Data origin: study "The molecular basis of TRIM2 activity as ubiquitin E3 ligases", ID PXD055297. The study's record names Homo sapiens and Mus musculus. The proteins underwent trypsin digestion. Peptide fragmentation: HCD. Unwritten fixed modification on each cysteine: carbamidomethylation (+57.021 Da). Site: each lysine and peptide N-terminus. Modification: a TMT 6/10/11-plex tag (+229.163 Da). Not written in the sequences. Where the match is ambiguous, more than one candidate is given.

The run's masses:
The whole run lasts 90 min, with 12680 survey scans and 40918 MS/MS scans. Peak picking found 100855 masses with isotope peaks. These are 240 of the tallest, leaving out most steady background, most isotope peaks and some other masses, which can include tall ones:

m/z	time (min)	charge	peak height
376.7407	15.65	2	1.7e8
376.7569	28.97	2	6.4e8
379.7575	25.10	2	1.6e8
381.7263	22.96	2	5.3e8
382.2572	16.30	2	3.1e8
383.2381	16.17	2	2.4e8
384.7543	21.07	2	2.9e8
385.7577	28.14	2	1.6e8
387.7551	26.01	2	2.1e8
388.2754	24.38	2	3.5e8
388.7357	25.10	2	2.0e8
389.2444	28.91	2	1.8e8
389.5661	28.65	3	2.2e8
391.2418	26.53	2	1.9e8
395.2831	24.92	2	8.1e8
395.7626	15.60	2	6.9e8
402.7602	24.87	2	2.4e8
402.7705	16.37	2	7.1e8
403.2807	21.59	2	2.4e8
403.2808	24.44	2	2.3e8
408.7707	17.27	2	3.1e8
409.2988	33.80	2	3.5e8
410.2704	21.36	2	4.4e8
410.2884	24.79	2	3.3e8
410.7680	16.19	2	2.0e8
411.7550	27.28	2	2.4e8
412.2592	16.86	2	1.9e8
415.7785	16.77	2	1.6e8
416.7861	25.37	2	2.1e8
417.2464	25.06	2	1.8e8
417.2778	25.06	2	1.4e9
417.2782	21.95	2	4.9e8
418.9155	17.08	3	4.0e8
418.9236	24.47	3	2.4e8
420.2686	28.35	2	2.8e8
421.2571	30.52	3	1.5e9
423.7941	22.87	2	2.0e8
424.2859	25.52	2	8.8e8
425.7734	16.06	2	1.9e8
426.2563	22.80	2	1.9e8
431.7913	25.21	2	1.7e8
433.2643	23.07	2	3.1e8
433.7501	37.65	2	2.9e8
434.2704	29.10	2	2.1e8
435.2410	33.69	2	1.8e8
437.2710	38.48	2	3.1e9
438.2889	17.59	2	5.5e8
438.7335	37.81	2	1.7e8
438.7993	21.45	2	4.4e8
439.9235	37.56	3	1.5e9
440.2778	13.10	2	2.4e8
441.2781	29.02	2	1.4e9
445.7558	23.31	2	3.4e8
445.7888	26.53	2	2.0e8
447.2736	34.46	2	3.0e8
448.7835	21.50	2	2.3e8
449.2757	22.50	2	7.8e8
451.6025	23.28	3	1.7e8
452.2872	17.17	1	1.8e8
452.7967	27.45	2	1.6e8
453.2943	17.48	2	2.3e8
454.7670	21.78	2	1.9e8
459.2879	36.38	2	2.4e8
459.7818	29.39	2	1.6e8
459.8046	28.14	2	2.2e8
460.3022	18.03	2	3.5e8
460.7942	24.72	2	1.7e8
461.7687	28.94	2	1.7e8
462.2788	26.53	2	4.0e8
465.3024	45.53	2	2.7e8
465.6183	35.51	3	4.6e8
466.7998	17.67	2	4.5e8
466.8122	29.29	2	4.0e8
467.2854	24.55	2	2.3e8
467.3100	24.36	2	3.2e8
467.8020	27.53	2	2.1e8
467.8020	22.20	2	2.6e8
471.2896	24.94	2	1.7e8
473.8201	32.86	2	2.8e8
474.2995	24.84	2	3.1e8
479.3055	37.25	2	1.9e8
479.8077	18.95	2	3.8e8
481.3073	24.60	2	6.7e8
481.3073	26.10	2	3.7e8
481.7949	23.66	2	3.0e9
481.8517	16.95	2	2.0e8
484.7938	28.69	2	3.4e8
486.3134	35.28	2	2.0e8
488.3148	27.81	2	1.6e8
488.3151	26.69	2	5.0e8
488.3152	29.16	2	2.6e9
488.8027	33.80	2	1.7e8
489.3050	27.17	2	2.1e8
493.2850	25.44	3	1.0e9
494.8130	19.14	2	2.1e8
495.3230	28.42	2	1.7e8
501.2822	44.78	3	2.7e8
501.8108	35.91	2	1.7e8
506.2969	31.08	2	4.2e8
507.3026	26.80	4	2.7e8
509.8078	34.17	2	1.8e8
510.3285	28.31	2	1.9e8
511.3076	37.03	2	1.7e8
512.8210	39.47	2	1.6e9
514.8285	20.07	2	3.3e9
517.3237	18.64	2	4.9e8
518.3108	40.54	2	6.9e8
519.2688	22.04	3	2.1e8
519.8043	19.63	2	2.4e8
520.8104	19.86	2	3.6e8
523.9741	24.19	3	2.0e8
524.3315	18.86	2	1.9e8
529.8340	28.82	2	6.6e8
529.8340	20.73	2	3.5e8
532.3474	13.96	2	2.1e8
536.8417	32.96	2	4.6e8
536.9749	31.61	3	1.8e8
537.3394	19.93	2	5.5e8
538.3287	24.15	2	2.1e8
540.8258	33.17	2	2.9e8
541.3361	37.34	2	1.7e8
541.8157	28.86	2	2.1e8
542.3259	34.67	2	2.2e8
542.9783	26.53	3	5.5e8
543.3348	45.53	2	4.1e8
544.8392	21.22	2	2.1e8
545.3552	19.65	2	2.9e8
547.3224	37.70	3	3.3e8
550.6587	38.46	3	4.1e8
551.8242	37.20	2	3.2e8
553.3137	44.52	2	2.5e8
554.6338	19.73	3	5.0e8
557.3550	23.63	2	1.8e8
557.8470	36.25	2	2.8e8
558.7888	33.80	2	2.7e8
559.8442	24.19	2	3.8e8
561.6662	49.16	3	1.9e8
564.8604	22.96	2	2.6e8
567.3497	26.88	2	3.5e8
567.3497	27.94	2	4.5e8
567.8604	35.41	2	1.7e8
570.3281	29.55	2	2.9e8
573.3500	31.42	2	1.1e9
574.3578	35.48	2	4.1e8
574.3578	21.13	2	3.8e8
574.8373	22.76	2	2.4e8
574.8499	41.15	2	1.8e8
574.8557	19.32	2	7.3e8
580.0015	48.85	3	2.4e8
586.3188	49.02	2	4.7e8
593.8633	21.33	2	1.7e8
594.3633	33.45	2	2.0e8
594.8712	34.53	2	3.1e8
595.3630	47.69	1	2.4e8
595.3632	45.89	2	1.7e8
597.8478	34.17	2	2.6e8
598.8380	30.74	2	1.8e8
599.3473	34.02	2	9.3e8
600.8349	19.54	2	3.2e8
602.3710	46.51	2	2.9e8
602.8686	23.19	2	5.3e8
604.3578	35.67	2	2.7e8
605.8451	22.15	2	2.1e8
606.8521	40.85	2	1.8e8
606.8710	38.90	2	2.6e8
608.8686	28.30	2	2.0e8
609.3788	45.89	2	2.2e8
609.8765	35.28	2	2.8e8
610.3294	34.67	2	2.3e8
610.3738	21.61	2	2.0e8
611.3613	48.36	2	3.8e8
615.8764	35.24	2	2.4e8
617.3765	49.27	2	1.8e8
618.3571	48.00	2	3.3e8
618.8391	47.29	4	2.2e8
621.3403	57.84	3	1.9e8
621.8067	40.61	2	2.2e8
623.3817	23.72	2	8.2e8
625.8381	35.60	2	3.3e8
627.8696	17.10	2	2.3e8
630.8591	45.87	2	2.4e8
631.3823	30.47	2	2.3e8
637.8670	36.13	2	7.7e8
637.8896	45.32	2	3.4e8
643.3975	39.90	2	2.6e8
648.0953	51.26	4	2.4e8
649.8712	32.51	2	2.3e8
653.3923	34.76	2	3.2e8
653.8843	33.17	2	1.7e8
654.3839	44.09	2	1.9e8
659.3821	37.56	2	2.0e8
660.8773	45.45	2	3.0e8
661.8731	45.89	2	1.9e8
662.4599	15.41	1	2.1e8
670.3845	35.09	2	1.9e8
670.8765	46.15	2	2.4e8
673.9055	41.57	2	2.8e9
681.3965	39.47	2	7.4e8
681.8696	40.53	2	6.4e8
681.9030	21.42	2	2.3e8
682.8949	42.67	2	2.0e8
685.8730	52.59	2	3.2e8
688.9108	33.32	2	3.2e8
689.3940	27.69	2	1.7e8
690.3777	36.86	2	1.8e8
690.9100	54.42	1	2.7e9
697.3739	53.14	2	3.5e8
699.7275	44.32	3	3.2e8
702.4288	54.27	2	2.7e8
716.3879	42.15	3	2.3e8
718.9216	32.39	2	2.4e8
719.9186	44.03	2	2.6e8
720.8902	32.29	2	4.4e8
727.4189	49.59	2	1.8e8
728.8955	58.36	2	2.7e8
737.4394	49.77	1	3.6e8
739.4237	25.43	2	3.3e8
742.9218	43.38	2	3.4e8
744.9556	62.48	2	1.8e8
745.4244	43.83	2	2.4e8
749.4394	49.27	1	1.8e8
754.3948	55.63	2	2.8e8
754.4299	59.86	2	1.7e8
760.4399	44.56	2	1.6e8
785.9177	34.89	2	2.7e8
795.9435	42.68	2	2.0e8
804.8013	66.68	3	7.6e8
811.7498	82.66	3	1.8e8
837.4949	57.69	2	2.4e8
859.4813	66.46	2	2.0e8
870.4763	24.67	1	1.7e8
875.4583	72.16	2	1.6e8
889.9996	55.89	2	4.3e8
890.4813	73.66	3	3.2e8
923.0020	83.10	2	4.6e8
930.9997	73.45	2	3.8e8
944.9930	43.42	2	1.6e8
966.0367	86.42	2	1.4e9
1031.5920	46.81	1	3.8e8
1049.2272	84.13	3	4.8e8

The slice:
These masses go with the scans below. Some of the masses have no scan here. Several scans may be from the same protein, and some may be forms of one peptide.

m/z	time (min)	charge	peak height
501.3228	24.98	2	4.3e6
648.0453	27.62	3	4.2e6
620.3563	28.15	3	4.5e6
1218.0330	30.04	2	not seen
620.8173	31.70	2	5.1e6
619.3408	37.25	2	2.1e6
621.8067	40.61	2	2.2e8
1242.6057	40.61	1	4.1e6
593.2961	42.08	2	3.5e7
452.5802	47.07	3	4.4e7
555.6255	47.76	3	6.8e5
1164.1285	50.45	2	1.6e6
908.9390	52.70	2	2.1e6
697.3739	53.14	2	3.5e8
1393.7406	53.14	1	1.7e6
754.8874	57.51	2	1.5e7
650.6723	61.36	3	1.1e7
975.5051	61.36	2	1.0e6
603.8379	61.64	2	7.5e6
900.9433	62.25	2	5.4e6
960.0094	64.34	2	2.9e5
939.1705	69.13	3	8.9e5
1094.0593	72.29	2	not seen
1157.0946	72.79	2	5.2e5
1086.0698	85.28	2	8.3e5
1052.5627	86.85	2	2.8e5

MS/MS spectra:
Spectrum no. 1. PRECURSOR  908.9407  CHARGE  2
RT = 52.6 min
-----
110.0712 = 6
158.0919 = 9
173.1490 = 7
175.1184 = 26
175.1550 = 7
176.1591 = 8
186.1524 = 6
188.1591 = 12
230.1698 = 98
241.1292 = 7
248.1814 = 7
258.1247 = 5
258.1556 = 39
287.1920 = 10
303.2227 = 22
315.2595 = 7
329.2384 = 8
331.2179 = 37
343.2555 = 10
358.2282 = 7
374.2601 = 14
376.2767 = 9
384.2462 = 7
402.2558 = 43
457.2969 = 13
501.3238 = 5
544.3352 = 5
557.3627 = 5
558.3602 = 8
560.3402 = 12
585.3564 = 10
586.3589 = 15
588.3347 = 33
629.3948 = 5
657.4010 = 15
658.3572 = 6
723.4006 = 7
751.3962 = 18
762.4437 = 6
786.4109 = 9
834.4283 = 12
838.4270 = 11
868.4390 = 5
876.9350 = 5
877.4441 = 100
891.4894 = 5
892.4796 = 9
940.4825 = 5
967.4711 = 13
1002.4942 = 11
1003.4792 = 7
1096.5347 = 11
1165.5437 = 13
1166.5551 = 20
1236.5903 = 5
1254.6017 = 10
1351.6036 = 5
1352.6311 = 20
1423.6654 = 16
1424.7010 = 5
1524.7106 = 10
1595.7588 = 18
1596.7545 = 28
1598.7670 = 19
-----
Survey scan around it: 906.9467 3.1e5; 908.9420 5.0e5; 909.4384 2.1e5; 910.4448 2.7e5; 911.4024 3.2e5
Peptide call: TAWYSEQASLEM[+15.9949]R
Conf.: 99%
Could also be: none close
Source protein: C-terminal-binding protein 2 (Ctbp2, P56546)
Peak assignments: [(158.0919, "y1-NH3"), (175.1184, "y1"), (230.1698, "cleaved tag"), (258.1556, "y2-CH4SO"), (303.2227, "a1"), (331.2179, "b1"), (374.2601, "a2"), (384.2462, "b2-H2O"), (402.2558, "b2"), (560.3402, "a3"), (588.3347, "b3"), (723.4006, "a4"), (751.3962, "b4"), (786.4109, "y7-CH4SO"), (838.4270, "b5"), (876.9350, "precursor-CH4SO 2+"), (967.4711, "b6"), (1165.5437, "y10-CH4SO"), (1166.5551, "b8")]

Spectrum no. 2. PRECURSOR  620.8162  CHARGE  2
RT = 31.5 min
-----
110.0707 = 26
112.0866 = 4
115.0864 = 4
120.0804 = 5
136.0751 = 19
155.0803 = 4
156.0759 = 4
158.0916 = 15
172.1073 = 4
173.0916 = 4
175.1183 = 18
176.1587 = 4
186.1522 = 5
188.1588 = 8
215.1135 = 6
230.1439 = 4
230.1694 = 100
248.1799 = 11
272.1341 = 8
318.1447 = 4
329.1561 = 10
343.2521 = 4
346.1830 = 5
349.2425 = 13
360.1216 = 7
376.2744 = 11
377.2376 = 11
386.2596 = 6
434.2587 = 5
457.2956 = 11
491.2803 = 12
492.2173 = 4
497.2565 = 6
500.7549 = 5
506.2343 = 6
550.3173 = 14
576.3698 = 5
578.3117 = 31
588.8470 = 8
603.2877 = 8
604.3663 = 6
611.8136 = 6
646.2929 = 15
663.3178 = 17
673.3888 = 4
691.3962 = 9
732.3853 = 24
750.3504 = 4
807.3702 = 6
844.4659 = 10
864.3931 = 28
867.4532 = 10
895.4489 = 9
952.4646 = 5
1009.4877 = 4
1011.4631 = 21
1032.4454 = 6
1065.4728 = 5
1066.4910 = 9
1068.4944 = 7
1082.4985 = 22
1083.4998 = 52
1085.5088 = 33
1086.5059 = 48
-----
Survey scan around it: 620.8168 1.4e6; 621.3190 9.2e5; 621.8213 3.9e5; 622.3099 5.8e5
Peptide call: FGGSPGYGGGR
Conf.: 99%
Could also be: none close
Source protein: Heterogeneous nuclear ribonucleoproteins A2/B1 (Hnrnpa2b1, O88569)
Peak assignments: [(112.0866, "imm(R-NH3)"), (120.0804, "imm(F)"), (136.0751, "imm(Y)"), (158.0916, "y1-NH3"), (175.1183, "y1"), (215.1135, "y2-NH3"), (230.1694, "cleaved tag"), (272.1341, "y3-NH3"), (318.1447, "internal-PGY"), (329.1561, "y4-NH3"), (346.1830, "y4"), (349.2425, "a1"), (377.2376, "b1"), (434.2587, "b2"), (491.2803, "b3"), (492.2173, "y5-NH3"), (550.3173, "a4"), (578.3117, "b4"), (611.8136, "precursor-H2O 2+"), (646.2929, "y7-NH3"), (663.3178, "y7"), (732.3853, "b6"), (750.3504, "y8"), (807.3702, "y9"), (864.3931, "y10"), (867.4532, "a7"), (895.4489, "b7"), (952.4646, "b8"), (1009.4877, "b9")]

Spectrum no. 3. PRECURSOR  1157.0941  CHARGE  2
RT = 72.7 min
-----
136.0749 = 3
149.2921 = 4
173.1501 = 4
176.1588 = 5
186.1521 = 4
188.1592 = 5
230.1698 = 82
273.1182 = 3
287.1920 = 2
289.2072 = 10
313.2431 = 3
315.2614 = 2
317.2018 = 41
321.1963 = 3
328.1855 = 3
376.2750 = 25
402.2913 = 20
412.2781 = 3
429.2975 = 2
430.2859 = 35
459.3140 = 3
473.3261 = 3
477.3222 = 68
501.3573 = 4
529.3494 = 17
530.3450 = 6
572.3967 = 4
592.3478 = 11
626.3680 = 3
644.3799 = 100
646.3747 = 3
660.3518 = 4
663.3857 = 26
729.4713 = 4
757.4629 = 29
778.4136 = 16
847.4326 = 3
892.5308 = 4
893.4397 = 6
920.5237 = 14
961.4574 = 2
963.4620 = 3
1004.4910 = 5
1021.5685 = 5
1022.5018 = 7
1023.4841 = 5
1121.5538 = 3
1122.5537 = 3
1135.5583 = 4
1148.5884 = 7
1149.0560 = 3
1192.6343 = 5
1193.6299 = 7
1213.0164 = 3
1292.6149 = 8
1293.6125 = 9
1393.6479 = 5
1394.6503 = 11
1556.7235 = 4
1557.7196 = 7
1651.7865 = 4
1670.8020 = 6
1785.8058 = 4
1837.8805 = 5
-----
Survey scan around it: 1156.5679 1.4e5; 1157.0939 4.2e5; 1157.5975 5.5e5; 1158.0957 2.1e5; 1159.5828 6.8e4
Peptide call: SIVDLYTGNVEDDADTK
Conf.: 99%
Could also be: none close
Source protein: ERO1-like protein beta (Ero1b, Q8R2E9)
Peak assignments: [(136.0749, "imm(Y)"), (230.1698, "cleaved tag"), (273.1182, "internal-TGN"), (289.2072, "a1"), (317.2018, "b1"), (328.1855, "internal-IVD"), (376.2750, "y1"), (402.2913, "a2"), (412.2781, "b2-H2O"), (430.2859, "b2"), (459.3140, "y2-H2O"), (477.3222, "y2"), (501.3573, "a3"), (529.3494, "b3"), (592.3478, "y3"), (626.3680, "b4-H2O"), (644.3799, "b4"), (663.3857, "y4"), (729.4713, "a5"), (757.4629, "b5"), (778.4136, "y5"), (892.5308, "a6"), (893.4397, "y6"), (920.5237, "b6"), (1021.5685, "b7"), (1121.5538, "y8"), (1122.5537, "y8 isotope"), (1148.5884, "precursor-NH3 2+"), (1192.6343, "b9"), (1193.6299, "b9 isotope"), (1292.6149, "y10"), (1293.6125, "y10 isotope"), (1393.6479, "y11"), (1556.7235, "y12"), (1557.7196, "y12 isotope"), (1651.7865, "y13-H2O")]

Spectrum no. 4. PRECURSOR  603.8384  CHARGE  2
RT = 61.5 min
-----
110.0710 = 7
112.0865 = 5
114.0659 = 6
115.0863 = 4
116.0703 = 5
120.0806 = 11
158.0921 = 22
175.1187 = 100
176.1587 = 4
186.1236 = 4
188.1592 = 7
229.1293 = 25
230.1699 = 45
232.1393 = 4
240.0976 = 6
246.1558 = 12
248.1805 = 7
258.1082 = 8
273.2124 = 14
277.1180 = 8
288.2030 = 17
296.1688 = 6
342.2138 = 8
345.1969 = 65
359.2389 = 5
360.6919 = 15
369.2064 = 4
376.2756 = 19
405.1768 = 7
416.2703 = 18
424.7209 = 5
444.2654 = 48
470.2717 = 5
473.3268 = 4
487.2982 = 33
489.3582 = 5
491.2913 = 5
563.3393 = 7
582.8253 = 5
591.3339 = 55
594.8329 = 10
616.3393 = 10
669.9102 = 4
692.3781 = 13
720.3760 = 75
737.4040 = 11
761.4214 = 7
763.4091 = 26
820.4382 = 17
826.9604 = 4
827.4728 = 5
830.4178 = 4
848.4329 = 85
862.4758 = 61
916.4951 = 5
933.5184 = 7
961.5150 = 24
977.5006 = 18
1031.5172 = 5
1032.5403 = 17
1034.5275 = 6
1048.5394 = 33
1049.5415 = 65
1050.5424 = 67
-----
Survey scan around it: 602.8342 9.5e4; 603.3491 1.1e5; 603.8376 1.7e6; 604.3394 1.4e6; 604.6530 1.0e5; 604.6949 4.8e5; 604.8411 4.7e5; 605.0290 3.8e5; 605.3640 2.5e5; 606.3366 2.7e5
Peptide call: DVFEQLAR
Conf.: 99%
Could also be: none close
Source protein: DNA replication licensing factor MCM3 (Mcm3, P25206)
Peak assignments: [(112.0865, "imm(R-NH3)"), (120.0806, "imm(F)"), (158.0921, "y1-NH3"), (175.1187, "y1"), (229.1293, "y2-NH3"), (230.1699, "cleaved tag"), (240.0976, "internal-EQ-H2O"), (246.1558, "y2"), (258.1082, "internal-EQ"), (277.1180, "internal-FE"), (342.2138, "y3-NH3"), (345.1969, "b1"), (359.2389, "y3"), (405.1768, "internal-FEQ"), (416.2703, "a2"), (444.2654, "b2"), (470.2717, "y4-NH3"), (487.2982, "y4"), (563.3393, "a3"), (591.3339, "b3"), (594.8329, "precursor-H2O 2+"), (616.3393, "y5"), (692.3781, "a4"), (720.3760, "b4"), (763.4091, "y6"), (820.4382, "a5"), (830.4178, "b5-H2O"), (848.4329, "b5"), (862.4758, "y7"), (933.5184, "a6"), (961.5150, "b6")]

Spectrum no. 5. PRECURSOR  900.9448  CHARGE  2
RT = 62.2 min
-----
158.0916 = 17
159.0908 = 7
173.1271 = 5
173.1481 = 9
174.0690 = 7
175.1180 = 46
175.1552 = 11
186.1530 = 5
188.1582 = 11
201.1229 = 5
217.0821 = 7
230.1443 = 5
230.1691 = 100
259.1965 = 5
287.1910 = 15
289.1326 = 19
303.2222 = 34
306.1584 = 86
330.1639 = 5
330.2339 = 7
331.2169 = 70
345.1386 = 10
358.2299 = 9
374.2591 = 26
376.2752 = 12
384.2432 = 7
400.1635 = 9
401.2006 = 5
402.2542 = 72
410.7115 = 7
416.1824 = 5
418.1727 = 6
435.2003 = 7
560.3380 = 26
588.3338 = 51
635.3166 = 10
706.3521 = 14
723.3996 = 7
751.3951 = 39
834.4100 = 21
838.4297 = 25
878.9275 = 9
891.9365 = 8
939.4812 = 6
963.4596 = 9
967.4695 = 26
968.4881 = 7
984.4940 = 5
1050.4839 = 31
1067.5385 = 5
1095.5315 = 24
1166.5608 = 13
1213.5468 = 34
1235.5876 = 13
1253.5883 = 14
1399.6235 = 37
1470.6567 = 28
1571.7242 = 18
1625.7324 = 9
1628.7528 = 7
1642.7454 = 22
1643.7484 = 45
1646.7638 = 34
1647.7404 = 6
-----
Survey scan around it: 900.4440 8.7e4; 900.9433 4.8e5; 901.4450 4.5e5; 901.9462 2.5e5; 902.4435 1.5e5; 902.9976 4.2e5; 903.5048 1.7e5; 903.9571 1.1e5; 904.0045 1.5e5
Relative to scan 1, the neutral mass is about 15.99 Da lighter. Recurring here: scan 1's b1, b2, b3, b4, b5, b6, b8 and y1.
Peptide call: TAWYSEQASLEMR
Conf.: 99%
Could also be: none close
Source protein: C-terminal-binding protein 2 (Ctbp2, P56546)
Peak assignments: [(158.0916, "y1-NH3"), (159.0908, "imm(W)"), (173.1271, "internal-SL-CO"), (175.1180, "y1"), (201.1229, "internal-SL"), (217.0821, "internal-SE"), (230.1691, "cleaved tag"), (289.1326, "y2-NH3"), (303.2222, "a1"), (306.1584, "y2"), (330.1639, "internal-SLE"), (331.2169, "b1"), (345.1386, "internal-SEQ"), (374.2591, "a2"), (384.2432, "b2-H2O"), (401.2006, "internal-ASLE"), (402.2542, "b2"), (418.1727, "y3-NH3"), (435.2003, "y3"), (560.3380, "a3"), (588.3338, "b3"), (635.3166, "y5"), (706.3521, "y6"), (723.3996, "a4"), (751.3951, "b4"), (834.4100, "y7"), (838.4297, "b5"), (891.9365, "precursor-H2O 2+"), (963.4596, "y8"), (967.4695, "b6"), (1050.4839, "y9"), (1067.5385, "a7"), (1095.5315, "b7"), (1166.5608, "b8"), (1213.5468, "y10"), (1235.5876, "b9-H2O"), (1253.5883, "b9"), (1399.6235, "y11"), (1470.6567, "y12")]

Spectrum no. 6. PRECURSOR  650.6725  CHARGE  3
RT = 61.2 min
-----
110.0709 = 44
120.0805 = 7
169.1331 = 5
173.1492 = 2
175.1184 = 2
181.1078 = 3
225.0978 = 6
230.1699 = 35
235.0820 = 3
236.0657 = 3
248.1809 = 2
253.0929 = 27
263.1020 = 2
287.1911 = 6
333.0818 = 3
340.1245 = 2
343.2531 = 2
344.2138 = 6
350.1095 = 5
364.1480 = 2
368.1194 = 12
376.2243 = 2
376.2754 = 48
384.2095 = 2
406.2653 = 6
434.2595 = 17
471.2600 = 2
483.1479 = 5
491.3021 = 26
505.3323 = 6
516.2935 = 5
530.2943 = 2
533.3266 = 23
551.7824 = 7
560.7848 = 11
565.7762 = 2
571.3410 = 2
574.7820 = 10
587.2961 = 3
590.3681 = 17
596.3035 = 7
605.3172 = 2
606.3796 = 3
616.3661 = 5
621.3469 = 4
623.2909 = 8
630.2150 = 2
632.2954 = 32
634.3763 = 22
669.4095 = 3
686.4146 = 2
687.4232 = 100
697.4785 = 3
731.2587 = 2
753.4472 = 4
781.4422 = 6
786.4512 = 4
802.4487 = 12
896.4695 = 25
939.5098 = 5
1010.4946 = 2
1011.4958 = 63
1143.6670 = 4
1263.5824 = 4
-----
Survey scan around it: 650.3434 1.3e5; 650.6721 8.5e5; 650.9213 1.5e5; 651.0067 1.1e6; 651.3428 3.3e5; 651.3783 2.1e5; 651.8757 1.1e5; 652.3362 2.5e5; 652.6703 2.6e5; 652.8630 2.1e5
Peptide call: GFVTFDDHDPVDK
Conf.: 99%
Could also be: none close
Source protein: Heterogeneous nuclear ribonucleoproteins A2/B1 (Hnrnpa2b1, O88569)
Peak assignments: [(110.0709, "imm(H)"), (120.0805, "imm(F)"), (225.0978, "internal-DH-CO"), (230.1699, "cleaved tag"), (253.0929, "internal-DH"), (263.1020, "internal-FD"), (287.1911, "b1"), (344.2138, "y4 2+"), (364.1480, "internal-TFD"), (368.1194, "internal-DDH"), (376.2754, "y1"), (406.2653, "a2"), (434.2595, "b2"), (483.1479, "internal-DDHD"), (491.3021, "y2"), (505.3323, "a3"), (533.3266, "b3"), (565.7762, "b8-H2O 2+"), (574.7820, "b8 2+"), (590.3681, "y3"), (606.3796, "a4"), (616.3661, "b4-H2O"), (623.2909, "b9-H2O 2+"), (632.2954, "b9 2+"), (634.3763, "b4"), (669.4095, "y4-H2O"), (687.4232, "y4"), (753.4472, "a5"), (781.4422, "b5"), (802.4487, "y5"), (896.4695, "b6"), (939.5098, "y6"), (1011.4958, "b7"), (1263.5824, "b9")]

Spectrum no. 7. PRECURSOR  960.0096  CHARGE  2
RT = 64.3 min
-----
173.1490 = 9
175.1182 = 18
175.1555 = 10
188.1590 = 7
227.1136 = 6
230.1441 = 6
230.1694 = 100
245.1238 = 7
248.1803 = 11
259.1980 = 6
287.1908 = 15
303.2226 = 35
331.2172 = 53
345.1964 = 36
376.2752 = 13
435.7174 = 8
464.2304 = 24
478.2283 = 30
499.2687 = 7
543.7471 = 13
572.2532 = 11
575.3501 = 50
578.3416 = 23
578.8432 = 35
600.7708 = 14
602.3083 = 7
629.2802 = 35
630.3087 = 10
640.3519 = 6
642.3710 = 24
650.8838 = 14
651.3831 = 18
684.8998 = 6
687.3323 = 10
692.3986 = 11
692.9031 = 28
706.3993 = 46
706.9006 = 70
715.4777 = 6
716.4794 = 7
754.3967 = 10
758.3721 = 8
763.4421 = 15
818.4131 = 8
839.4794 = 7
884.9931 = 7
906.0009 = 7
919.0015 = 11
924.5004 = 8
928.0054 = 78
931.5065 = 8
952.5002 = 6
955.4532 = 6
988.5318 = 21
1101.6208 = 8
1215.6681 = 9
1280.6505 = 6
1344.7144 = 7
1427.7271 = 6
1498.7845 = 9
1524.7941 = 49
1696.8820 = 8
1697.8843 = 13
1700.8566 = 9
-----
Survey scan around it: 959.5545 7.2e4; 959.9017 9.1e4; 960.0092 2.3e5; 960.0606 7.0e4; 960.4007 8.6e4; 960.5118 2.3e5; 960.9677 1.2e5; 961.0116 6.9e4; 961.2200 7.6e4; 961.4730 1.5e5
Peptide call: TPM[+15.9949]ENIGLQDSLLSR
Conf.: 99%
Could also be: none close
Source protein: DNA replication licensing factor MCM3 (Mcm3, P25206)
Peak assignments: [(175.1182, "y1"), (230.1694, "cleaved tag"), (245.1238, "y2-NH3"), (303.2226, "a1"), (331.2172, "b1"), (575.3501, "y5"), (640.3519, "b4-CH4SO"), (924.5004, "b7-CH4SO"), (928.0054, "precursor-CH4SO 2+"), (931.5065, "y8"), (988.5318, "y9"), (1101.6208, "y10"), (1215.6681, "y11"), (1344.7144, "y12"), (1524.7941, "y14-CH4SO")]

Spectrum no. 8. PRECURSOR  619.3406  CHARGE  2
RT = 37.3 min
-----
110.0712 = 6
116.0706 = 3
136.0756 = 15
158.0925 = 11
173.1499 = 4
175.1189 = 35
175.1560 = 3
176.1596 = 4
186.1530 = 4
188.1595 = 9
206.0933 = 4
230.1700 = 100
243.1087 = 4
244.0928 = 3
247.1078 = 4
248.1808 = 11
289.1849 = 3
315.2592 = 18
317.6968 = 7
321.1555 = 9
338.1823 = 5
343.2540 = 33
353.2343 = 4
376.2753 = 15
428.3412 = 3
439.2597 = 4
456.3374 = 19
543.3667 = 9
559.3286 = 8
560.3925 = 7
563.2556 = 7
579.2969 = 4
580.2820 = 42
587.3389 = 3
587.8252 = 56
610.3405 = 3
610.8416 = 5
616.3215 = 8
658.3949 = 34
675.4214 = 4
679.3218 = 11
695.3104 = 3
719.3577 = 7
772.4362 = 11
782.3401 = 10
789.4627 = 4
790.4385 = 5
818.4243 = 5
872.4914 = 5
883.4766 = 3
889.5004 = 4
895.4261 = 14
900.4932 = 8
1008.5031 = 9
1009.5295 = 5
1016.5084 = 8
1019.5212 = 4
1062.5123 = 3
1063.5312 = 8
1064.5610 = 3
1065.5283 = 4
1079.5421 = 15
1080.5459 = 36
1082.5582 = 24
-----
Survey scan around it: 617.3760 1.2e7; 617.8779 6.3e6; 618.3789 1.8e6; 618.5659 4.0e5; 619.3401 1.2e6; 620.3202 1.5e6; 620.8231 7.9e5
Peptide call: LISDNQYR
Conf.: 99%
Could also be: none close
Source protein: DNA replication licensing factor MCM3 (Mcm3, P25206)
Peak assignments: [(136.0756, "imm(Y)"), (158.0925, "y1-NH3"), (175.1189, "y1"), (230.1700, "cleaved tag"), (315.2592, "a1"), (321.1555, "y2-NH3"), (338.1823, "y2"), (343.2540, "b1"), (428.3412, "a2"), (456.3374, "b2"), (543.3667, "b3"), (563.2556, "y4-NH3"), (580.2820, "y4"), (610.3405, "precursor-H2O 2+"), (658.3949, "b4"), (695.3104, "y5"), (772.4362, "b5"), (782.3401, "y6"), (883.4766, "b6-NH3"), (895.4261, "y7"), (900.4932, "b6")]

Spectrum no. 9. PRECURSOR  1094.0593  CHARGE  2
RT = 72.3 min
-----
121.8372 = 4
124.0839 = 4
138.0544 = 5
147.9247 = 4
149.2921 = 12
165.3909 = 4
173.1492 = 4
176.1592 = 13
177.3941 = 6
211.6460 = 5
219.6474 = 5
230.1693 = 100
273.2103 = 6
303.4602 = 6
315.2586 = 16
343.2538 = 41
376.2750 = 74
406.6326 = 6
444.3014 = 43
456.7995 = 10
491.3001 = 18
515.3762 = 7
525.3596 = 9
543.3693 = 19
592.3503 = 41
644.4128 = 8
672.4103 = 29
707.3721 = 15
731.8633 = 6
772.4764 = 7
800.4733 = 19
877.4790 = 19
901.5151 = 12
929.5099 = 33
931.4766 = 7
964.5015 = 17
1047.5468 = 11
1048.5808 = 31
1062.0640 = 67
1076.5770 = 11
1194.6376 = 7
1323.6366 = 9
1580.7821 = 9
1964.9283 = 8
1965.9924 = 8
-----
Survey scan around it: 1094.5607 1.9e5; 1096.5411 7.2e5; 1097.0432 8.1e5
Peptide call: LTVEQEFM[+15.9949]SGIDTDK
Conf.: 90%
Could also be: none close
Source protein: Vacuolar protein sorting-associated protein 33A (Vps33a, Q9D2N9)
Peak assignments: [(230.1693, "cleaved tag"), (315.2586, "a1"), (343.2538, "b1"), (376.2750, "y1"), (444.3014, "b2"), (491.3001, "y2"), (515.3762, "a3"), (525.3596, "b3-H2O"), (543.3693, "b3"), (592.3503, "y3"), (644.4128, "a4"), (672.4103, "b4"), (707.3721, "y4"), (772.4764, "a5"), (800.4733, "b5"), (877.4790, "y6"), (901.5151, "a6"), (929.5099, "b6"), (964.5015, "y7"), (1047.5468, "y8-CH4SO"), (1048.5808, "a7"), (1062.0640, "precursor-CH4SO 2+"), (1076.5770, "b7")]

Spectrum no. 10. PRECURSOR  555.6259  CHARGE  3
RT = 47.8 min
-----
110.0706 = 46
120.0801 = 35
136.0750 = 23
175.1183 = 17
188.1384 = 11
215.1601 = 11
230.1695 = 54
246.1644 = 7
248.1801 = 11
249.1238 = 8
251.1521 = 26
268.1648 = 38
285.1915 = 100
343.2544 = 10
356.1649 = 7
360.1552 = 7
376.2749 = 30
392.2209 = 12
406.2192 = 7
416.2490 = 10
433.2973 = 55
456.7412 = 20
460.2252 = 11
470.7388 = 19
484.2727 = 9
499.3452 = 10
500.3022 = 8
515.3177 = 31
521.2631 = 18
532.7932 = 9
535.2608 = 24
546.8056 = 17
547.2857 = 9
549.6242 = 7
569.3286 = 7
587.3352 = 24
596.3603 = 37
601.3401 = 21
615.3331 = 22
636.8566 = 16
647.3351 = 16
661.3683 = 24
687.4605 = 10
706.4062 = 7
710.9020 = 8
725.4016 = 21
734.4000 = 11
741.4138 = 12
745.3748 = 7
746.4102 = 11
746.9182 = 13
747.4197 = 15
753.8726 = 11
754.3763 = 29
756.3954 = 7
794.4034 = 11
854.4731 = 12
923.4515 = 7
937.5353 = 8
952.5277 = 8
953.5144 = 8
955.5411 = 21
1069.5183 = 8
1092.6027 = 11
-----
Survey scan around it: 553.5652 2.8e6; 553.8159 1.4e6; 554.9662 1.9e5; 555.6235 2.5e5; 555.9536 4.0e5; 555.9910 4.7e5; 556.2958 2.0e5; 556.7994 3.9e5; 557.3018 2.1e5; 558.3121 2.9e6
Peptide call: RDYFEEYGK
Conf.: 99%
Could also be: none close
Source protein: Heterogeneous nuclear ribonucleoproteins A2/B1 (Hnrnpa2b1, O88569)
Peak assignments: [(120.0801, "imm(F)"), (136.0750, "imm(Y)"), (230.1695, "cleaved tag"), (251.1521, "b2 2+"), (376.2749, "y1"), (406.2192, "b4 2+"), (433.2973, "y2"), (470.7388, "b5 2+"), (484.2727, "b2-NH3"), (535.2608, "b6 2+"), (549.6242, "precursor-H2O 3+"), (596.3603, "y3"), (647.3351, "b3-NH3"), (725.4016, "y4"), (794.4034, "b4-NH3"), (923.4515, "b5-NH3"), (1069.5183, "b6")]

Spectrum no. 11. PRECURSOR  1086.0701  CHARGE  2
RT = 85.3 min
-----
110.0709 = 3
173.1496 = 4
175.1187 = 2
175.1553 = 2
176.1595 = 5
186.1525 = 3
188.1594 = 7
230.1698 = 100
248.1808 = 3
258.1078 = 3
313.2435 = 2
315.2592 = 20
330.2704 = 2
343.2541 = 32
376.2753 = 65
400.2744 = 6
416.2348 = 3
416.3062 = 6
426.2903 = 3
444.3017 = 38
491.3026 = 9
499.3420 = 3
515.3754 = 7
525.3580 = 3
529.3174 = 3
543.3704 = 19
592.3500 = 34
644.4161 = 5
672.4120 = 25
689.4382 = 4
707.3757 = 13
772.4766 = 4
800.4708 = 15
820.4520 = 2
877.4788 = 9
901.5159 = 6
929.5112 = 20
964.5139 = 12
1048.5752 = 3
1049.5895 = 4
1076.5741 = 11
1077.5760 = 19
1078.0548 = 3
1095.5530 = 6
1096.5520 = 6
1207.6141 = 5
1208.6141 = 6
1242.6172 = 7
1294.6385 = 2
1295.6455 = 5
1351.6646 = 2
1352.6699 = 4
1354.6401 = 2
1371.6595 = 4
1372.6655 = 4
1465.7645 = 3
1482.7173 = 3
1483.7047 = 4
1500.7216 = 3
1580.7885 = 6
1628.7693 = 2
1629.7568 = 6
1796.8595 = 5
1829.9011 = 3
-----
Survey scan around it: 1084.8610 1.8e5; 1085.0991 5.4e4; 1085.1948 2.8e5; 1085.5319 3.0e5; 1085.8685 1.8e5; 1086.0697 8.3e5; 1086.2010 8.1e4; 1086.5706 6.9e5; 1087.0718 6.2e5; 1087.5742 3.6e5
Against scan 9, the neutral mass is about 15.98 Da lighter. Recurring here: that scan's b6, b7, y1, y2, y3, y4, y6 and y7.
Peptide call: LTVEQEFMSGIDTDK
Conf.: 99%
Could also be: none close
Source protein: Vacuolar protein sorting-associated protein 33A (Vps33a, Q9D2N9)
Peak assignments: [(230.1698, "cleaved tag"), (258.1078, "internal-EQ"), (315.2592, "a1"), (343.2541, "b1"), (376.2753, "y1"), (416.3062, "a2"), (426.2903, "b2-H2O"), (444.3017, "b2"), (491.3026, "y2"), (515.3754, "a3"), (525.3580, "b3-H2O"), (543.3704, "b3"), (592.3500, "y3"), (644.4161, "a4"), (672.4120, "b4"), (707.3757, "y4"), (772.4766, "a5"), (800.4708, "b5"), (820.4520, "y5"), (877.4788, "y6"), (901.5159, "a6"), (929.5112, "b6"), (964.5139, "y7"), (1076.5741, "b7"), (1095.5530, "y8"), (1096.5520, "y8 isotope"), (1207.6141, "b8"), (1208.6141, "b8 isotope"), (1242.6172, "y9"), (1294.6385, "b9"), (1351.6646, "b10"), (1354.6401, "y10-NH3"), (1371.6595, "y10"), (1372.6655, "y10 isotope"), (1628.7693, "y12")]

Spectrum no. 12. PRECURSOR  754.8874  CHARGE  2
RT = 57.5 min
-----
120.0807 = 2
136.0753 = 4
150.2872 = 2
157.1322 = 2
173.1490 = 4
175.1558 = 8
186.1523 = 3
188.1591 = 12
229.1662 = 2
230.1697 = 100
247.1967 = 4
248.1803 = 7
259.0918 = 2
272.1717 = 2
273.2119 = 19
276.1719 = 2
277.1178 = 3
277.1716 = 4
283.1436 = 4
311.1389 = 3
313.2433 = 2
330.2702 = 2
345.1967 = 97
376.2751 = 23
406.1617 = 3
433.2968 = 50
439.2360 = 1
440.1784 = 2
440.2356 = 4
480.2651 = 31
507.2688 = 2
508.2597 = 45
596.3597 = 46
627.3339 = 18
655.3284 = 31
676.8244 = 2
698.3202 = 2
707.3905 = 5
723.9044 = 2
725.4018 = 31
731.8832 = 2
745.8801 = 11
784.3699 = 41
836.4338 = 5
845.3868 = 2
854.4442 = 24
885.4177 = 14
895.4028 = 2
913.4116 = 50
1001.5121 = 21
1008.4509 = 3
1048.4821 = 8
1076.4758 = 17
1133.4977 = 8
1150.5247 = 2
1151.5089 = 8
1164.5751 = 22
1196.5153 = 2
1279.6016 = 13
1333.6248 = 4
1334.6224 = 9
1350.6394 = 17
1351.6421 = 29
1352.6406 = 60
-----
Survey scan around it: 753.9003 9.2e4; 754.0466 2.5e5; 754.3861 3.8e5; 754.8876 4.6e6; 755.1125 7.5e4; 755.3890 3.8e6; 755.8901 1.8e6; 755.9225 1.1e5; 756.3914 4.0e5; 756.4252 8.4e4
Relative to scan 10, this peptide measures about 156.10 Da lighter. Shared peaks include that scan's y1, y2, y3 and y4. Shifted by that mass: scan 10's b6 to 913.4116 (b5 here).
Peptide call: DYFEEYGK
Conf.: 99%
Could also be: none close
Source protein: Heterogeneous nuclear ribonucleoproteins A2/B1 (Hnrnpa2b1, O88569)
Peak assignments: [(120.0807, "imm(F)"), (136.0753, "imm(Y)"), (230.1697, "cleaved tag"), (259.0918, "internal-EE"), (277.1178, "internal-FE"), (283.1436, "internal-YF-CO"), (311.1389, "internal-YF"), (345.1967, "b1"), (376.2751, "y1"), (406.1617, "internal-FEE"), (433.2968, "y2"), (440.1784, "internal-YFE"), (480.2651, "a2"), (508.2597, "b2"), (596.3597, "y3"), (627.3339, "a3"), (655.3284, "b3"), (707.3905, "y4-H2O"), (725.4018, "y4"), (745.8801, "precursor-H2O 2+"), (784.3699, "b4"), (836.4338, "y5-H2O"), (854.4442, "y5"), (885.4177, "a5"), (895.4028, "b5-H2O"), (913.4116, "b5"), (1001.5121, "y6"), (1048.4821, "a6"), (1076.4758, "b6"), (1133.4977, "b7"), (1164.5751, "y7")]

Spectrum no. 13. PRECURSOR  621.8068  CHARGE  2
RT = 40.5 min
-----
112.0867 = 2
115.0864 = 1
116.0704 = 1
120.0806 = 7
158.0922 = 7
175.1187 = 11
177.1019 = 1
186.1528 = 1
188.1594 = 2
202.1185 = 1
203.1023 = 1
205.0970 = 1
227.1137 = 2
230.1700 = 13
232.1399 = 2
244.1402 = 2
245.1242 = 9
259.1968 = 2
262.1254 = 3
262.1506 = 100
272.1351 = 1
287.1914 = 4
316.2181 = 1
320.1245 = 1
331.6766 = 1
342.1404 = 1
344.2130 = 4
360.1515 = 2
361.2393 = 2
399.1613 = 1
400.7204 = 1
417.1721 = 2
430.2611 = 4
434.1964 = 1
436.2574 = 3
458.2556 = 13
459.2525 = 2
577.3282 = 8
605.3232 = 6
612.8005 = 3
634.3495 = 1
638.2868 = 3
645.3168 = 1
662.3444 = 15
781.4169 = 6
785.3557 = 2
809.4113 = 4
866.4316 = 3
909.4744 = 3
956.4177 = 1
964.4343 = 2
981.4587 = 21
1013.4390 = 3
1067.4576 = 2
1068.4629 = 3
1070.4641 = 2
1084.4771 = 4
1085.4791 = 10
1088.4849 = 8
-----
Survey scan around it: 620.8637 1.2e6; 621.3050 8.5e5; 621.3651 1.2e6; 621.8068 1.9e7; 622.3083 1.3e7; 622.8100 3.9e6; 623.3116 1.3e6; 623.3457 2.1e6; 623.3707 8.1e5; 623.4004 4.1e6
Peptide call: GGNFGFGDSR
Conf.: 99%
Could also be: none close
Source protein: Heterogeneous nuclear ribonucleoproteins A2/B1 (Hnrnpa2b1, O88569)
Peak assignments: [(112.0867, "imm(R-NH3)"), (120.0806, "imm(F)"), (158.0922, "y1-NH3"), (175.1187, "y1"), (177.1019, "internal-FG-CO"), (205.0970, "internal-FG"), (230.1700, "cleaved tag"), (244.1402, "y2-H2O"), (245.1242, "y2-NH3"), (259.1968, "a1"), (262.1506, "y2"), (287.1914, "b1"), (316.2181, "a2"), (320.1245, "internal-FGD"), (344.2130, "b2"), (360.1515, "y3-NH3"), (417.1721, "y4-NH3"), (430.2611, "a3"), (434.1964, "y4"), (458.2556, "b3"), (577.3282, "a4"), (605.3232, "b4"), (612.8005, "precursor-H2O 2+"), (634.3495, "a5"), (638.2868, "y6"), (645.3168, "b5-NH3"), (662.3444, "b5"), (781.4169, "a6"), (785.3557, "y7"), (809.4113, "b6"), (866.4316, "b7"), (956.4177, "y9"), (964.4343, "b8-NH3"), (981.4587, "b8")]

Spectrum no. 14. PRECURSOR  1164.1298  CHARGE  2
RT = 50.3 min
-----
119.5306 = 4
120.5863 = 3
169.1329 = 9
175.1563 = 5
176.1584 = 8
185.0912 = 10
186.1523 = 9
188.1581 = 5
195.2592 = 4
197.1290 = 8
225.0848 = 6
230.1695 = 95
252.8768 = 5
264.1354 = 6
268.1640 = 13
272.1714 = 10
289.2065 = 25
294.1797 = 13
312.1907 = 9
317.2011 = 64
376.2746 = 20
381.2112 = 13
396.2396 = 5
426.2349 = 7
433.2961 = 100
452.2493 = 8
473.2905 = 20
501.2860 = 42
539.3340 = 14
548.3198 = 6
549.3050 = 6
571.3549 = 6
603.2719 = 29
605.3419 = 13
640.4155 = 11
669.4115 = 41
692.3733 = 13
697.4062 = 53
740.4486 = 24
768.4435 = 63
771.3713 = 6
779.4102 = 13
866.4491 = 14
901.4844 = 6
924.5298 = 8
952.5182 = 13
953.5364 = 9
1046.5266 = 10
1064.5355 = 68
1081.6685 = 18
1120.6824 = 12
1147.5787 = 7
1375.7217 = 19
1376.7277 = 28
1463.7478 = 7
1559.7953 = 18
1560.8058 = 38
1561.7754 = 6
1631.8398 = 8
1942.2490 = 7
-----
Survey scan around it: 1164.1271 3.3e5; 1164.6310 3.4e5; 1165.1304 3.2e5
Peptide call: SPSPVAPSPLTPTSSSGDGK
Conf.: 99%
Could also be: none close
Source protein: RAB6-interacting golgin (Gorab, Q8BRM2)
Peak assignments: [(169.1329, "internal-PV-CO"), (185.0912, "internal-PS"), (197.1290, "internal-PV"), (230.1695, "cleaved tag"), (268.1640, "internal-PVA"), (289.2065, "a1"), (294.1797, "internal-PLT-H2O"), (312.1907, "internal-PLT"), (317.2011, "b1"), (376.2746, "y1"), (381.2112, "internal-PSPV"), (396.2396, "b2-H2O"), (433.2961, "y2"), (452.2493, "internal-PSPVA"), (473.2905, "a3"), (501.2860, "b3"), (548.3198, "y3"), (549.3050, "internal-PSPVAP"), (605.3419, "y4"), (669.4115, "a5"), (692.3733, "y5"), (697.4062, "b5"), (740.4486, "a6"), (768.4435, "b6"), (779.4102, "y6"), (866.4491, "y7"), (924.5298, "a8"), (952.5182, "b8"), (1046.5266, "y9-H2O"), (1064.5355, "y9"), (1147.5787, "y10-H2O"), (1375.7217, "y12"), (1376.7277, "y12 isotope"), (1559.7953, "y14")]

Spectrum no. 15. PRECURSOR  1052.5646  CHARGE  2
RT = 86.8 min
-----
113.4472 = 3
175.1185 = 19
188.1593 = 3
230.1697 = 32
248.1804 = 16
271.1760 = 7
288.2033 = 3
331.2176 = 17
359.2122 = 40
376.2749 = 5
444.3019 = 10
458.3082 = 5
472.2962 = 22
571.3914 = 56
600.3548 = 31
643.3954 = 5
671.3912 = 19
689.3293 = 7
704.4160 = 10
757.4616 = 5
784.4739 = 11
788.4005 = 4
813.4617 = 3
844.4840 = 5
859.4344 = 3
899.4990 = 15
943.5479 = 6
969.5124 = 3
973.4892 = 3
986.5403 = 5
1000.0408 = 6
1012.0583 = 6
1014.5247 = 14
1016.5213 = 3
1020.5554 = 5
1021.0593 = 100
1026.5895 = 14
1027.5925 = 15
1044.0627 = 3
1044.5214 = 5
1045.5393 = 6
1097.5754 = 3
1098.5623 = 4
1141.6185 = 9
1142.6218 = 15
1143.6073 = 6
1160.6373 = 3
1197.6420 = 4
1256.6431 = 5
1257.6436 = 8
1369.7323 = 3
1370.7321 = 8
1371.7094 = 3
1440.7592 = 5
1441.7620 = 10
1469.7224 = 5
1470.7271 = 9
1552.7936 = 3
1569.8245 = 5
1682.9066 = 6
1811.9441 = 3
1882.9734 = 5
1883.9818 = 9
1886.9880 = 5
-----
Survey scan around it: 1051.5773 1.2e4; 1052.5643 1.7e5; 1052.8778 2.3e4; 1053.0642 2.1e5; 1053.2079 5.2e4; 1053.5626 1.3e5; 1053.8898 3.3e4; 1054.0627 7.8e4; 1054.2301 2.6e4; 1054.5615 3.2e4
Peptide call: ELQALDDM[+15.9949]VSADIGILR
Conf.: 99%
Could also be: none close
Source protein: RAB6-interacting golgin (Gorab, Q8BRM2)
Peak assignments: [(175.1185, "y1"), (230.1697, "cleaved tag"), (271.1760, "y2-NH3"), (288.2033, "y2"), (331.2176, "a1"), (359.2122, "b1"), (444.3019, "a2"), (458.3082, "y4"), (472.2962, "b2"), (571.3914, "y5"), (600.3548, "b3"), (643.3954, "a4"), (671.3912, "b4"), (757.4616, "y7"), (784.4739, "b5"), (844.4840, "y8"), (899.4990, "b6"), (943.5479, "y9"), (986.5403, "a7"), (1014.5247, "b7"), (1020.5554, "precursor-CH4SO 2+"), (1026.5895, "y10-CH4SO"), (1027.5925, "y10-CH4SO isotope"), (1141.6185, "y11-CH4SO"), (1256.6431, "y12-CH4SO"), (1257.6436, "y12-CH4SO isotope"), (1369.7323, "y13-CH4SO"), (1440.7592, "y14-CH4SO"), (1469.7224, "b12-CH4SO"), (1470.7271, "b12-CH4SO isotope")]

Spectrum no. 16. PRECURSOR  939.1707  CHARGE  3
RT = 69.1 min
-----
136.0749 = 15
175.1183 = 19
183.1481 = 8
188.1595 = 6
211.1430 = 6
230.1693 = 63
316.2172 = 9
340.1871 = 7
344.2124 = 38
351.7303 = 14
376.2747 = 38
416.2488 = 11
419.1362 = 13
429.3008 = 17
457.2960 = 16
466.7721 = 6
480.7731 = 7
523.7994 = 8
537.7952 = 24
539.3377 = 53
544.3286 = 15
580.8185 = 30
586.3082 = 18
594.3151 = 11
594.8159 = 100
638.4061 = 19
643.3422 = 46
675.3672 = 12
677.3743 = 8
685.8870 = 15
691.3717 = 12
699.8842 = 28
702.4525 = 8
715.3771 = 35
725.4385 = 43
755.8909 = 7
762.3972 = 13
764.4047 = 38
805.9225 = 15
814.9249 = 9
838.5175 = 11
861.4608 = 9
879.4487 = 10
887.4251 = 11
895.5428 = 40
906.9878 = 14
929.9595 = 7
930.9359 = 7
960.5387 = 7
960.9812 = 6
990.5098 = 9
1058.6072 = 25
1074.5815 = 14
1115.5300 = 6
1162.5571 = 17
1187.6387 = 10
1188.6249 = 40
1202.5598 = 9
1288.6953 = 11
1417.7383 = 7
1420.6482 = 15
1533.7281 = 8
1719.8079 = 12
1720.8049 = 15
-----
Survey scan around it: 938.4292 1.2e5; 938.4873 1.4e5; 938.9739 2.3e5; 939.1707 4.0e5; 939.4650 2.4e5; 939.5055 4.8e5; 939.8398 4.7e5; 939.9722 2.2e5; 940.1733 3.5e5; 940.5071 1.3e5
Peptide call: KDEENNPLETEYGLSVYK
Conf.: 99%
Could also be: none close
Source protein: DNA replication licensing factor MCM3 (Mcm3, P25206)
Peak assignments: [(136.0749, "imm(Y)"), (183.1481, "internal-PL-CO"), (211.1430, "internal-PL"), (230.1693, "cleaved tag"), (340.1871, "internal-PLE"), (351.7303, "b2 2+"), (376.2747, "y1"), (416.2488, "b3 2+"), (480.7731, "b4 2+"), (537.7952, "b5 2+"), (539.3377, "y2"), (586.3082, "b6-NH3 2+"), (594.8159, "b6 2+"), (638.4061, "y3"), (643.3422, "b7 2+"), (691.3717, "b8-NH3 2+"), (699.8842, "b8 2+"), (702.4525, "b2"), (725.4385, "y4"), (755.8909, "b9-NH3 2+"), (764.4047, "b9 2+"), (805.9225, "b10-H2O 2+"), (814.9249, "b10 2+"), (838.5175, "y5"), (879.4487, "b11 2+"), (895.5428, "y6"), (960.5387, "b4"), (960.9812, "b12 2+"), (1058.6072, "y7"), (1074.5815, "b5"), (1187.6387, "y8"), (1188.6249, "b6"), (1288.6953, "y9"), (1417.7383, "y10")]

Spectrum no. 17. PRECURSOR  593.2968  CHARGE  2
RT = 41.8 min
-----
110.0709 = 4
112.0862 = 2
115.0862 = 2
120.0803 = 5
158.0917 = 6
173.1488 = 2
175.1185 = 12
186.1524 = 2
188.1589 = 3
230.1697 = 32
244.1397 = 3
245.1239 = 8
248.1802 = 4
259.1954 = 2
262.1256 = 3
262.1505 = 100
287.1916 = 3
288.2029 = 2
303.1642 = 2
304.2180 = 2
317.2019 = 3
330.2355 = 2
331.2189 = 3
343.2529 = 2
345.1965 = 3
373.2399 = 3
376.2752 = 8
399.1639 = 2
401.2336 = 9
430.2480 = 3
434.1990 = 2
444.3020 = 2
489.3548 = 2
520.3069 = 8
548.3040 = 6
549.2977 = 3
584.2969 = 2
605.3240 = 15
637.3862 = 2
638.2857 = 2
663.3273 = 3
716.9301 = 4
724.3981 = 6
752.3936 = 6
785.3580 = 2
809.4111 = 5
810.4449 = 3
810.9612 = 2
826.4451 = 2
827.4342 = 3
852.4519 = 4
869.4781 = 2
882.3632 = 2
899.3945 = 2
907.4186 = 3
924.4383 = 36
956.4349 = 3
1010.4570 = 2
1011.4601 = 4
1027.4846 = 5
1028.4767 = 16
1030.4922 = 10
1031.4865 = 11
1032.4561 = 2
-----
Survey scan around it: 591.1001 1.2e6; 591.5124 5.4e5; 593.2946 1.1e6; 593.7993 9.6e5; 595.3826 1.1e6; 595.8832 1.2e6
Compared with scan 13, the neutral mass is about 57.02 Da lighter. Shared peaks include scan 13's b1, y1, y2, y4, y6 and y7. Moved by the same mass: scan 13's b3 to 401.2336 (b2 here), b4 to 548.3040 (b3 here), b5 to 605.3240 (b4 here), b6 to 752.3936 (b5 here), b7 to 809.4111 (b6 here).
Peptide call: GNFGFGDSR
Conf.: 99%
Could also be: none close
Source protein: Heterogeneous nuclear ribonucleoproteins A2/B1 (Hnrnpa2b1, O88569)
Peak assignments: [(112.0862, "imm(R-NH3)"), (120.0803, "imm(F)"), (158.0917, "y1-NH3"), (175.1185, "y1"), (230.1697, "cleaved tag"), (244.1397, "y2-H2O"), (245.1239, "y2-NH3"), (259.1954, "a1"), (262.1505, "y2"), (287.1916, "b1"), (373.2399, "a2"), (401.2336, "b2"), (434.1990, "y4"), (520.3069, "a3"), (548.3040, "b3"), (584.2969, "precursor-H2O 2+"), (605.3240, "b4"), (638.2857, "y6"), (724.3981, "a5"), (752.3936, "b5"), (785.3580, "y7"), (809.4111, "b6"), (882.3632, "y8-NH3"), (899.3945, "y8"), (907.4186, "b7-NH3"), (924.4383, "b7"), (1011.4601, "b8")]

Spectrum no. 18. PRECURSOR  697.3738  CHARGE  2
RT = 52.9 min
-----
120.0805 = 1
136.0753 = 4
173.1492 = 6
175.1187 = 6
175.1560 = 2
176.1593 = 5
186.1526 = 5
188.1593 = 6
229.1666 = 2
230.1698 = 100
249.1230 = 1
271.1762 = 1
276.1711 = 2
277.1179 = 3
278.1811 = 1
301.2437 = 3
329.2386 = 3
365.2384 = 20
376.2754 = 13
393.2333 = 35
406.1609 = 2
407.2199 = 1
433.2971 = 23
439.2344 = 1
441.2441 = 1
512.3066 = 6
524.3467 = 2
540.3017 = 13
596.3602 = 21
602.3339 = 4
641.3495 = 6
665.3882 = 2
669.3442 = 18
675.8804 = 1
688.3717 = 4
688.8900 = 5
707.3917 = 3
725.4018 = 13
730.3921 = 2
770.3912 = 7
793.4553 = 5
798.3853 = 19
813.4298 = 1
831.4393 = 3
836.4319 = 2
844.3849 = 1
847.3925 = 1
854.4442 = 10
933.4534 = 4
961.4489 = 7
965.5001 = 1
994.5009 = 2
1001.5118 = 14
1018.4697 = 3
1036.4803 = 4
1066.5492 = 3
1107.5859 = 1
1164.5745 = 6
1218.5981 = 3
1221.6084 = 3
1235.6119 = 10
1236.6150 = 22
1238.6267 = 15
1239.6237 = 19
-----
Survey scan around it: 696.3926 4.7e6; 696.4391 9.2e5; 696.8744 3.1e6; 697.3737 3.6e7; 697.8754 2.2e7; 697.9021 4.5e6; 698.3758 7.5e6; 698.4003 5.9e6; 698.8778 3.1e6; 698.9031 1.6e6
Relative to scan 12, this peptide measures about 115.03 Da lighter. Shared peaks include scan 12's y1, y2, y3, y4, y5 and y6. Shifted by that mass: that scan's b2 to 393.2333 (b1 here), b3 to 540.3017 (b2 here), b4 to 669.3442 (b3 here), b5 to 798.3853 (b4 here), b6 to 961.4489 (b5 here).
Peptide call: YFEEYGK
Conf.: 99%
Could also be: none close
Source protein: Heterogeneous nuclear ribonucleoproteins A2/B1 (Hnrnpa2b1, O88569)
Peak assignments: [(120.0805, "imm(F)"), (136.0753, "imm(Y)"), (230.1698, "cleaved tag"), (249.1230, "internal-FE-CO"), (277.1179, "internal-FE"), (365.2384, "a1"), (376.2754, "y1"), (393.2333, "b1"), (406.1609, "internal-FEE"), (433.2971, "y2"), (512.3066, "a2"), (540.3017, "b2"), (596.3602, "y3"), (641.3495, "a3"), (669.3442, "b3"), (688.3717, "precursor-H2O 2+"), (707.3917, "y4-H2O"), (725.4018, "y4"), (770.3912, "a4"), (798.3853, "b4"), (836.4319, "y5-H2O"), (854.4442, "y5"), (933.4534, "a5"), (961.4489, "b5"), (1001.5118, "y6"), (1018.4697, "b6")]

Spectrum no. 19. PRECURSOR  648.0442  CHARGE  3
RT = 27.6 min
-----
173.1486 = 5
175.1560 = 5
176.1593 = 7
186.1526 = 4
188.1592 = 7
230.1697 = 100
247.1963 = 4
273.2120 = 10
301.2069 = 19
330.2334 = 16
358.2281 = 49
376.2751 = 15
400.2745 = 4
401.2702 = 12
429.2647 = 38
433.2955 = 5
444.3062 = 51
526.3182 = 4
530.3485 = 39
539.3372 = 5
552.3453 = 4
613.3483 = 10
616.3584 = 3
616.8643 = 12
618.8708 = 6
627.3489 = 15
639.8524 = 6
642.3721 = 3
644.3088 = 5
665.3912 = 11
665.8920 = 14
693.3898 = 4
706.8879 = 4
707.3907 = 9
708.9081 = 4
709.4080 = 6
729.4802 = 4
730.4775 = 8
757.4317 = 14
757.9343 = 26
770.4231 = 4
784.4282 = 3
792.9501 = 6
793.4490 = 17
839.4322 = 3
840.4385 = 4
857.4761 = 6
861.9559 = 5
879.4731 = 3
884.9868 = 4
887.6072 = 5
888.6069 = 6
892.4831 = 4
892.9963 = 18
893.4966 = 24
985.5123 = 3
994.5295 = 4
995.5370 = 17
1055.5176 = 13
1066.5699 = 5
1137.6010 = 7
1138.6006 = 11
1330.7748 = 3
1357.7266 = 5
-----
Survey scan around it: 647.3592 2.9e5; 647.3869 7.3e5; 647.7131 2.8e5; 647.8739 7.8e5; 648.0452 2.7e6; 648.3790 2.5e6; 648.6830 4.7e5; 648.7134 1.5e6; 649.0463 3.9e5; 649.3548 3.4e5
Peptide call: QAPSPETDKPGK
Conf.: 99%
Could also be: none close
Source protein: RAB6-interacting golgin (Gorab, Q8BRM2)
Peak assignments: [(230.1697, "cleaved tag"), (330.2334, "a1"), (358.2281, "b1"), (376.2751, "y1"), (401.2702, "a2"), (429.2647, "b2"), (433.2955, "y2"), (444.3062, "y4 2+"), (526.3182, "b3"), (530.3485, "y3"), (552.3453, "y6 2+"), (613.3483, "b4"), (616.8643, "y7 2+"), (642.3721, "precursor-NH3 3+"), (665.3912, "y8 2+"), (665.8920, "y8 2+ isotope"), (706.8879, "b9 2+"), (708.9081, "y9 2+"), (709.4080, "y9 2+ isotope"), (757.4317, "y10 2+"), (757.9343, "y10 2+ isotope"), (792.9501, "y11 2+"), (887.6072, "y4"), (1055.5176, "b8")]

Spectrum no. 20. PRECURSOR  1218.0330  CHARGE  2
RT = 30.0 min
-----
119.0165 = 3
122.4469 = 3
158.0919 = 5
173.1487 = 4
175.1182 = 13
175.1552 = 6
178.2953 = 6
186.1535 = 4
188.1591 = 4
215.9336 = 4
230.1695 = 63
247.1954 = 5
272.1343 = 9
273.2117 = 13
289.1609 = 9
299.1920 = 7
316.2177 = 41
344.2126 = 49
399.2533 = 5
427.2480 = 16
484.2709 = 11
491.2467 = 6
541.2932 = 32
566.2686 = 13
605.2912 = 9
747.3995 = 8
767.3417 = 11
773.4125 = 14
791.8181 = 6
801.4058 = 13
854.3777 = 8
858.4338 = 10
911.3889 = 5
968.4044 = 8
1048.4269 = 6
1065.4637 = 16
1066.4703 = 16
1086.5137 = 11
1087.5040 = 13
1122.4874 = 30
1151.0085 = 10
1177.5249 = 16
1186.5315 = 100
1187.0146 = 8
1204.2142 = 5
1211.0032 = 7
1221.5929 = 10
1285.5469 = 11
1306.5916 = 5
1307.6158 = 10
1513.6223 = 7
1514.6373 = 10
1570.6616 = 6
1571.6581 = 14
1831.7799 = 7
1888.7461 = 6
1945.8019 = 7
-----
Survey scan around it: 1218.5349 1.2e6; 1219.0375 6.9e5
Peptide call: NM[+15.9949]GGPYGGGNYGPGGSGGSGGYGGR
Conf.: 99%
Could also be: none close
Source protein: Heterogeneous nuclear ribonucleoproteins A2/B1 (Hnrnpa2b1, O88569)
Peak assignments: [(158.0919, "y1-NH3"), (175.1182, "y1"), (230.1695, "cleaved tag"), (272.1343, "y3-NH3"), (289.1609, "y3"), (316.2177, "a1"), (344.2126, "b1"), (427.2480, "b2-CH4SO"), (484.2709, "b3-CH4SO"), (491.2467, "b2"), (541.2932, "b4-CH4SO"), (566.2686, "y6"), (605.2912, "b4"), (767.3417, "y9"), (801.4058, "b6-CH4SO"), (854.3777, "y10"), (911.3889, "y11"), (968.4044, "y12"), (1048.4269, "y13-NH3"), (1065.4637, "y13"), (1066.4703, "y13 isotope"), (1086.5137, "b10-CH4SO"), (1122.4874, "y14"), (1285.5469, "y15"), (1306.5916, "b12-CH4SO"), (1513.6223, "y18"), (1514.6373, "y18 isotope"), (1570.6616, "y19")]

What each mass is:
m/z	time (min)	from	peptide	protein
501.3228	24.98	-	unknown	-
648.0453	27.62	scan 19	QAPSPETDKPGK	Gorab
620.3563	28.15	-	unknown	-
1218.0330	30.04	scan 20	NM[+15.9949]GGPYGGGNYGPGGSGGSGGYGGR	Hnrnpa2b1
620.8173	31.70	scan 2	FGGSPGYGGGR	Hnrnpa2b1
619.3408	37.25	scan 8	LISDNQYR	Mcm3
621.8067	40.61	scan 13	GGNFGFGDSR	Hnrnpa2b1
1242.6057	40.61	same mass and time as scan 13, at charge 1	GGNFGFGDSR	Hnrnpa2b1
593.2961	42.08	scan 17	GNFGFGDSR	Hnrnpa2b1
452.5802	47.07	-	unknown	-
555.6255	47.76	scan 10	RDYFEEYGK	Hnrnpa2b1
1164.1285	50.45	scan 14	SPSPVAPSPLTPTSSSGDGK	Gorab
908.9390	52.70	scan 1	TAWYSEQASLEM[+15.9949]R	Ctbp2
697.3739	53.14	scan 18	YFEEYGK	Hnrnpa2b1
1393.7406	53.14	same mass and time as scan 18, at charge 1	YFEEYGK	Hnrnpa2b1
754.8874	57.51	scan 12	DYFEEYGK	Hnrnpa2b1
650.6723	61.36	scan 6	GFVTFDDHDPVDK	Hnrnpa2b1
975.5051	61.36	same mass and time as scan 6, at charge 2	GFVTFDDHDPVDK	Hnrnpa2b1
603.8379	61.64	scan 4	DVFEQLAR	Mcm3
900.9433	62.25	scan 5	TAWYSEQASLEMR	Ctbp2
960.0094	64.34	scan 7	TPM[+15.9949]ENIGLQDSLLSR	Mcm3
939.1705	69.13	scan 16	KDEENNPLETEYGLSVYK	Mcm3
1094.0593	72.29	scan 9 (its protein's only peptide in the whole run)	LTVEQEFM[+15.9949]SGIDTDK	Vps33a (rests on one peptide)
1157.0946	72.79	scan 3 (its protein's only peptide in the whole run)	SIVDLYTGNVEDDADTK	Ero1b (rests on one peptide)
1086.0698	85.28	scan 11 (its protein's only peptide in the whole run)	LTVEQEFMSGIDTDK	Vps33a (rests on one peptide)
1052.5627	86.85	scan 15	ELQALDDM[+15.9949]VSADIGILR	Gorab

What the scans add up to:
- Scans 2, 6, 10, 12, 13, 17, 18 and 20: 8 peptides of Heterogeneous nuclear ribonucleoproteins A2/B1 (Hnrnpa2b1, O88569). These scans cover residues 129-137, 156-168, 204-213, 256-266 and 326-350 of its 353 residues.
- Scans 4, 7, 8 and 16: 4 peptides of DNA replication licensing factor MCM3 (Mcm3, P25206). These scans cover residues 39-46, 177-194, 294-301 and 464-478 of its 812 residues.
- Scans 14, 15 and 19: 3 peptides of RAB6-interacting golgin (Gorab, Q8BRM2). These scans cover residues 80-99, 191-207 and 332-343 of its 368 residues.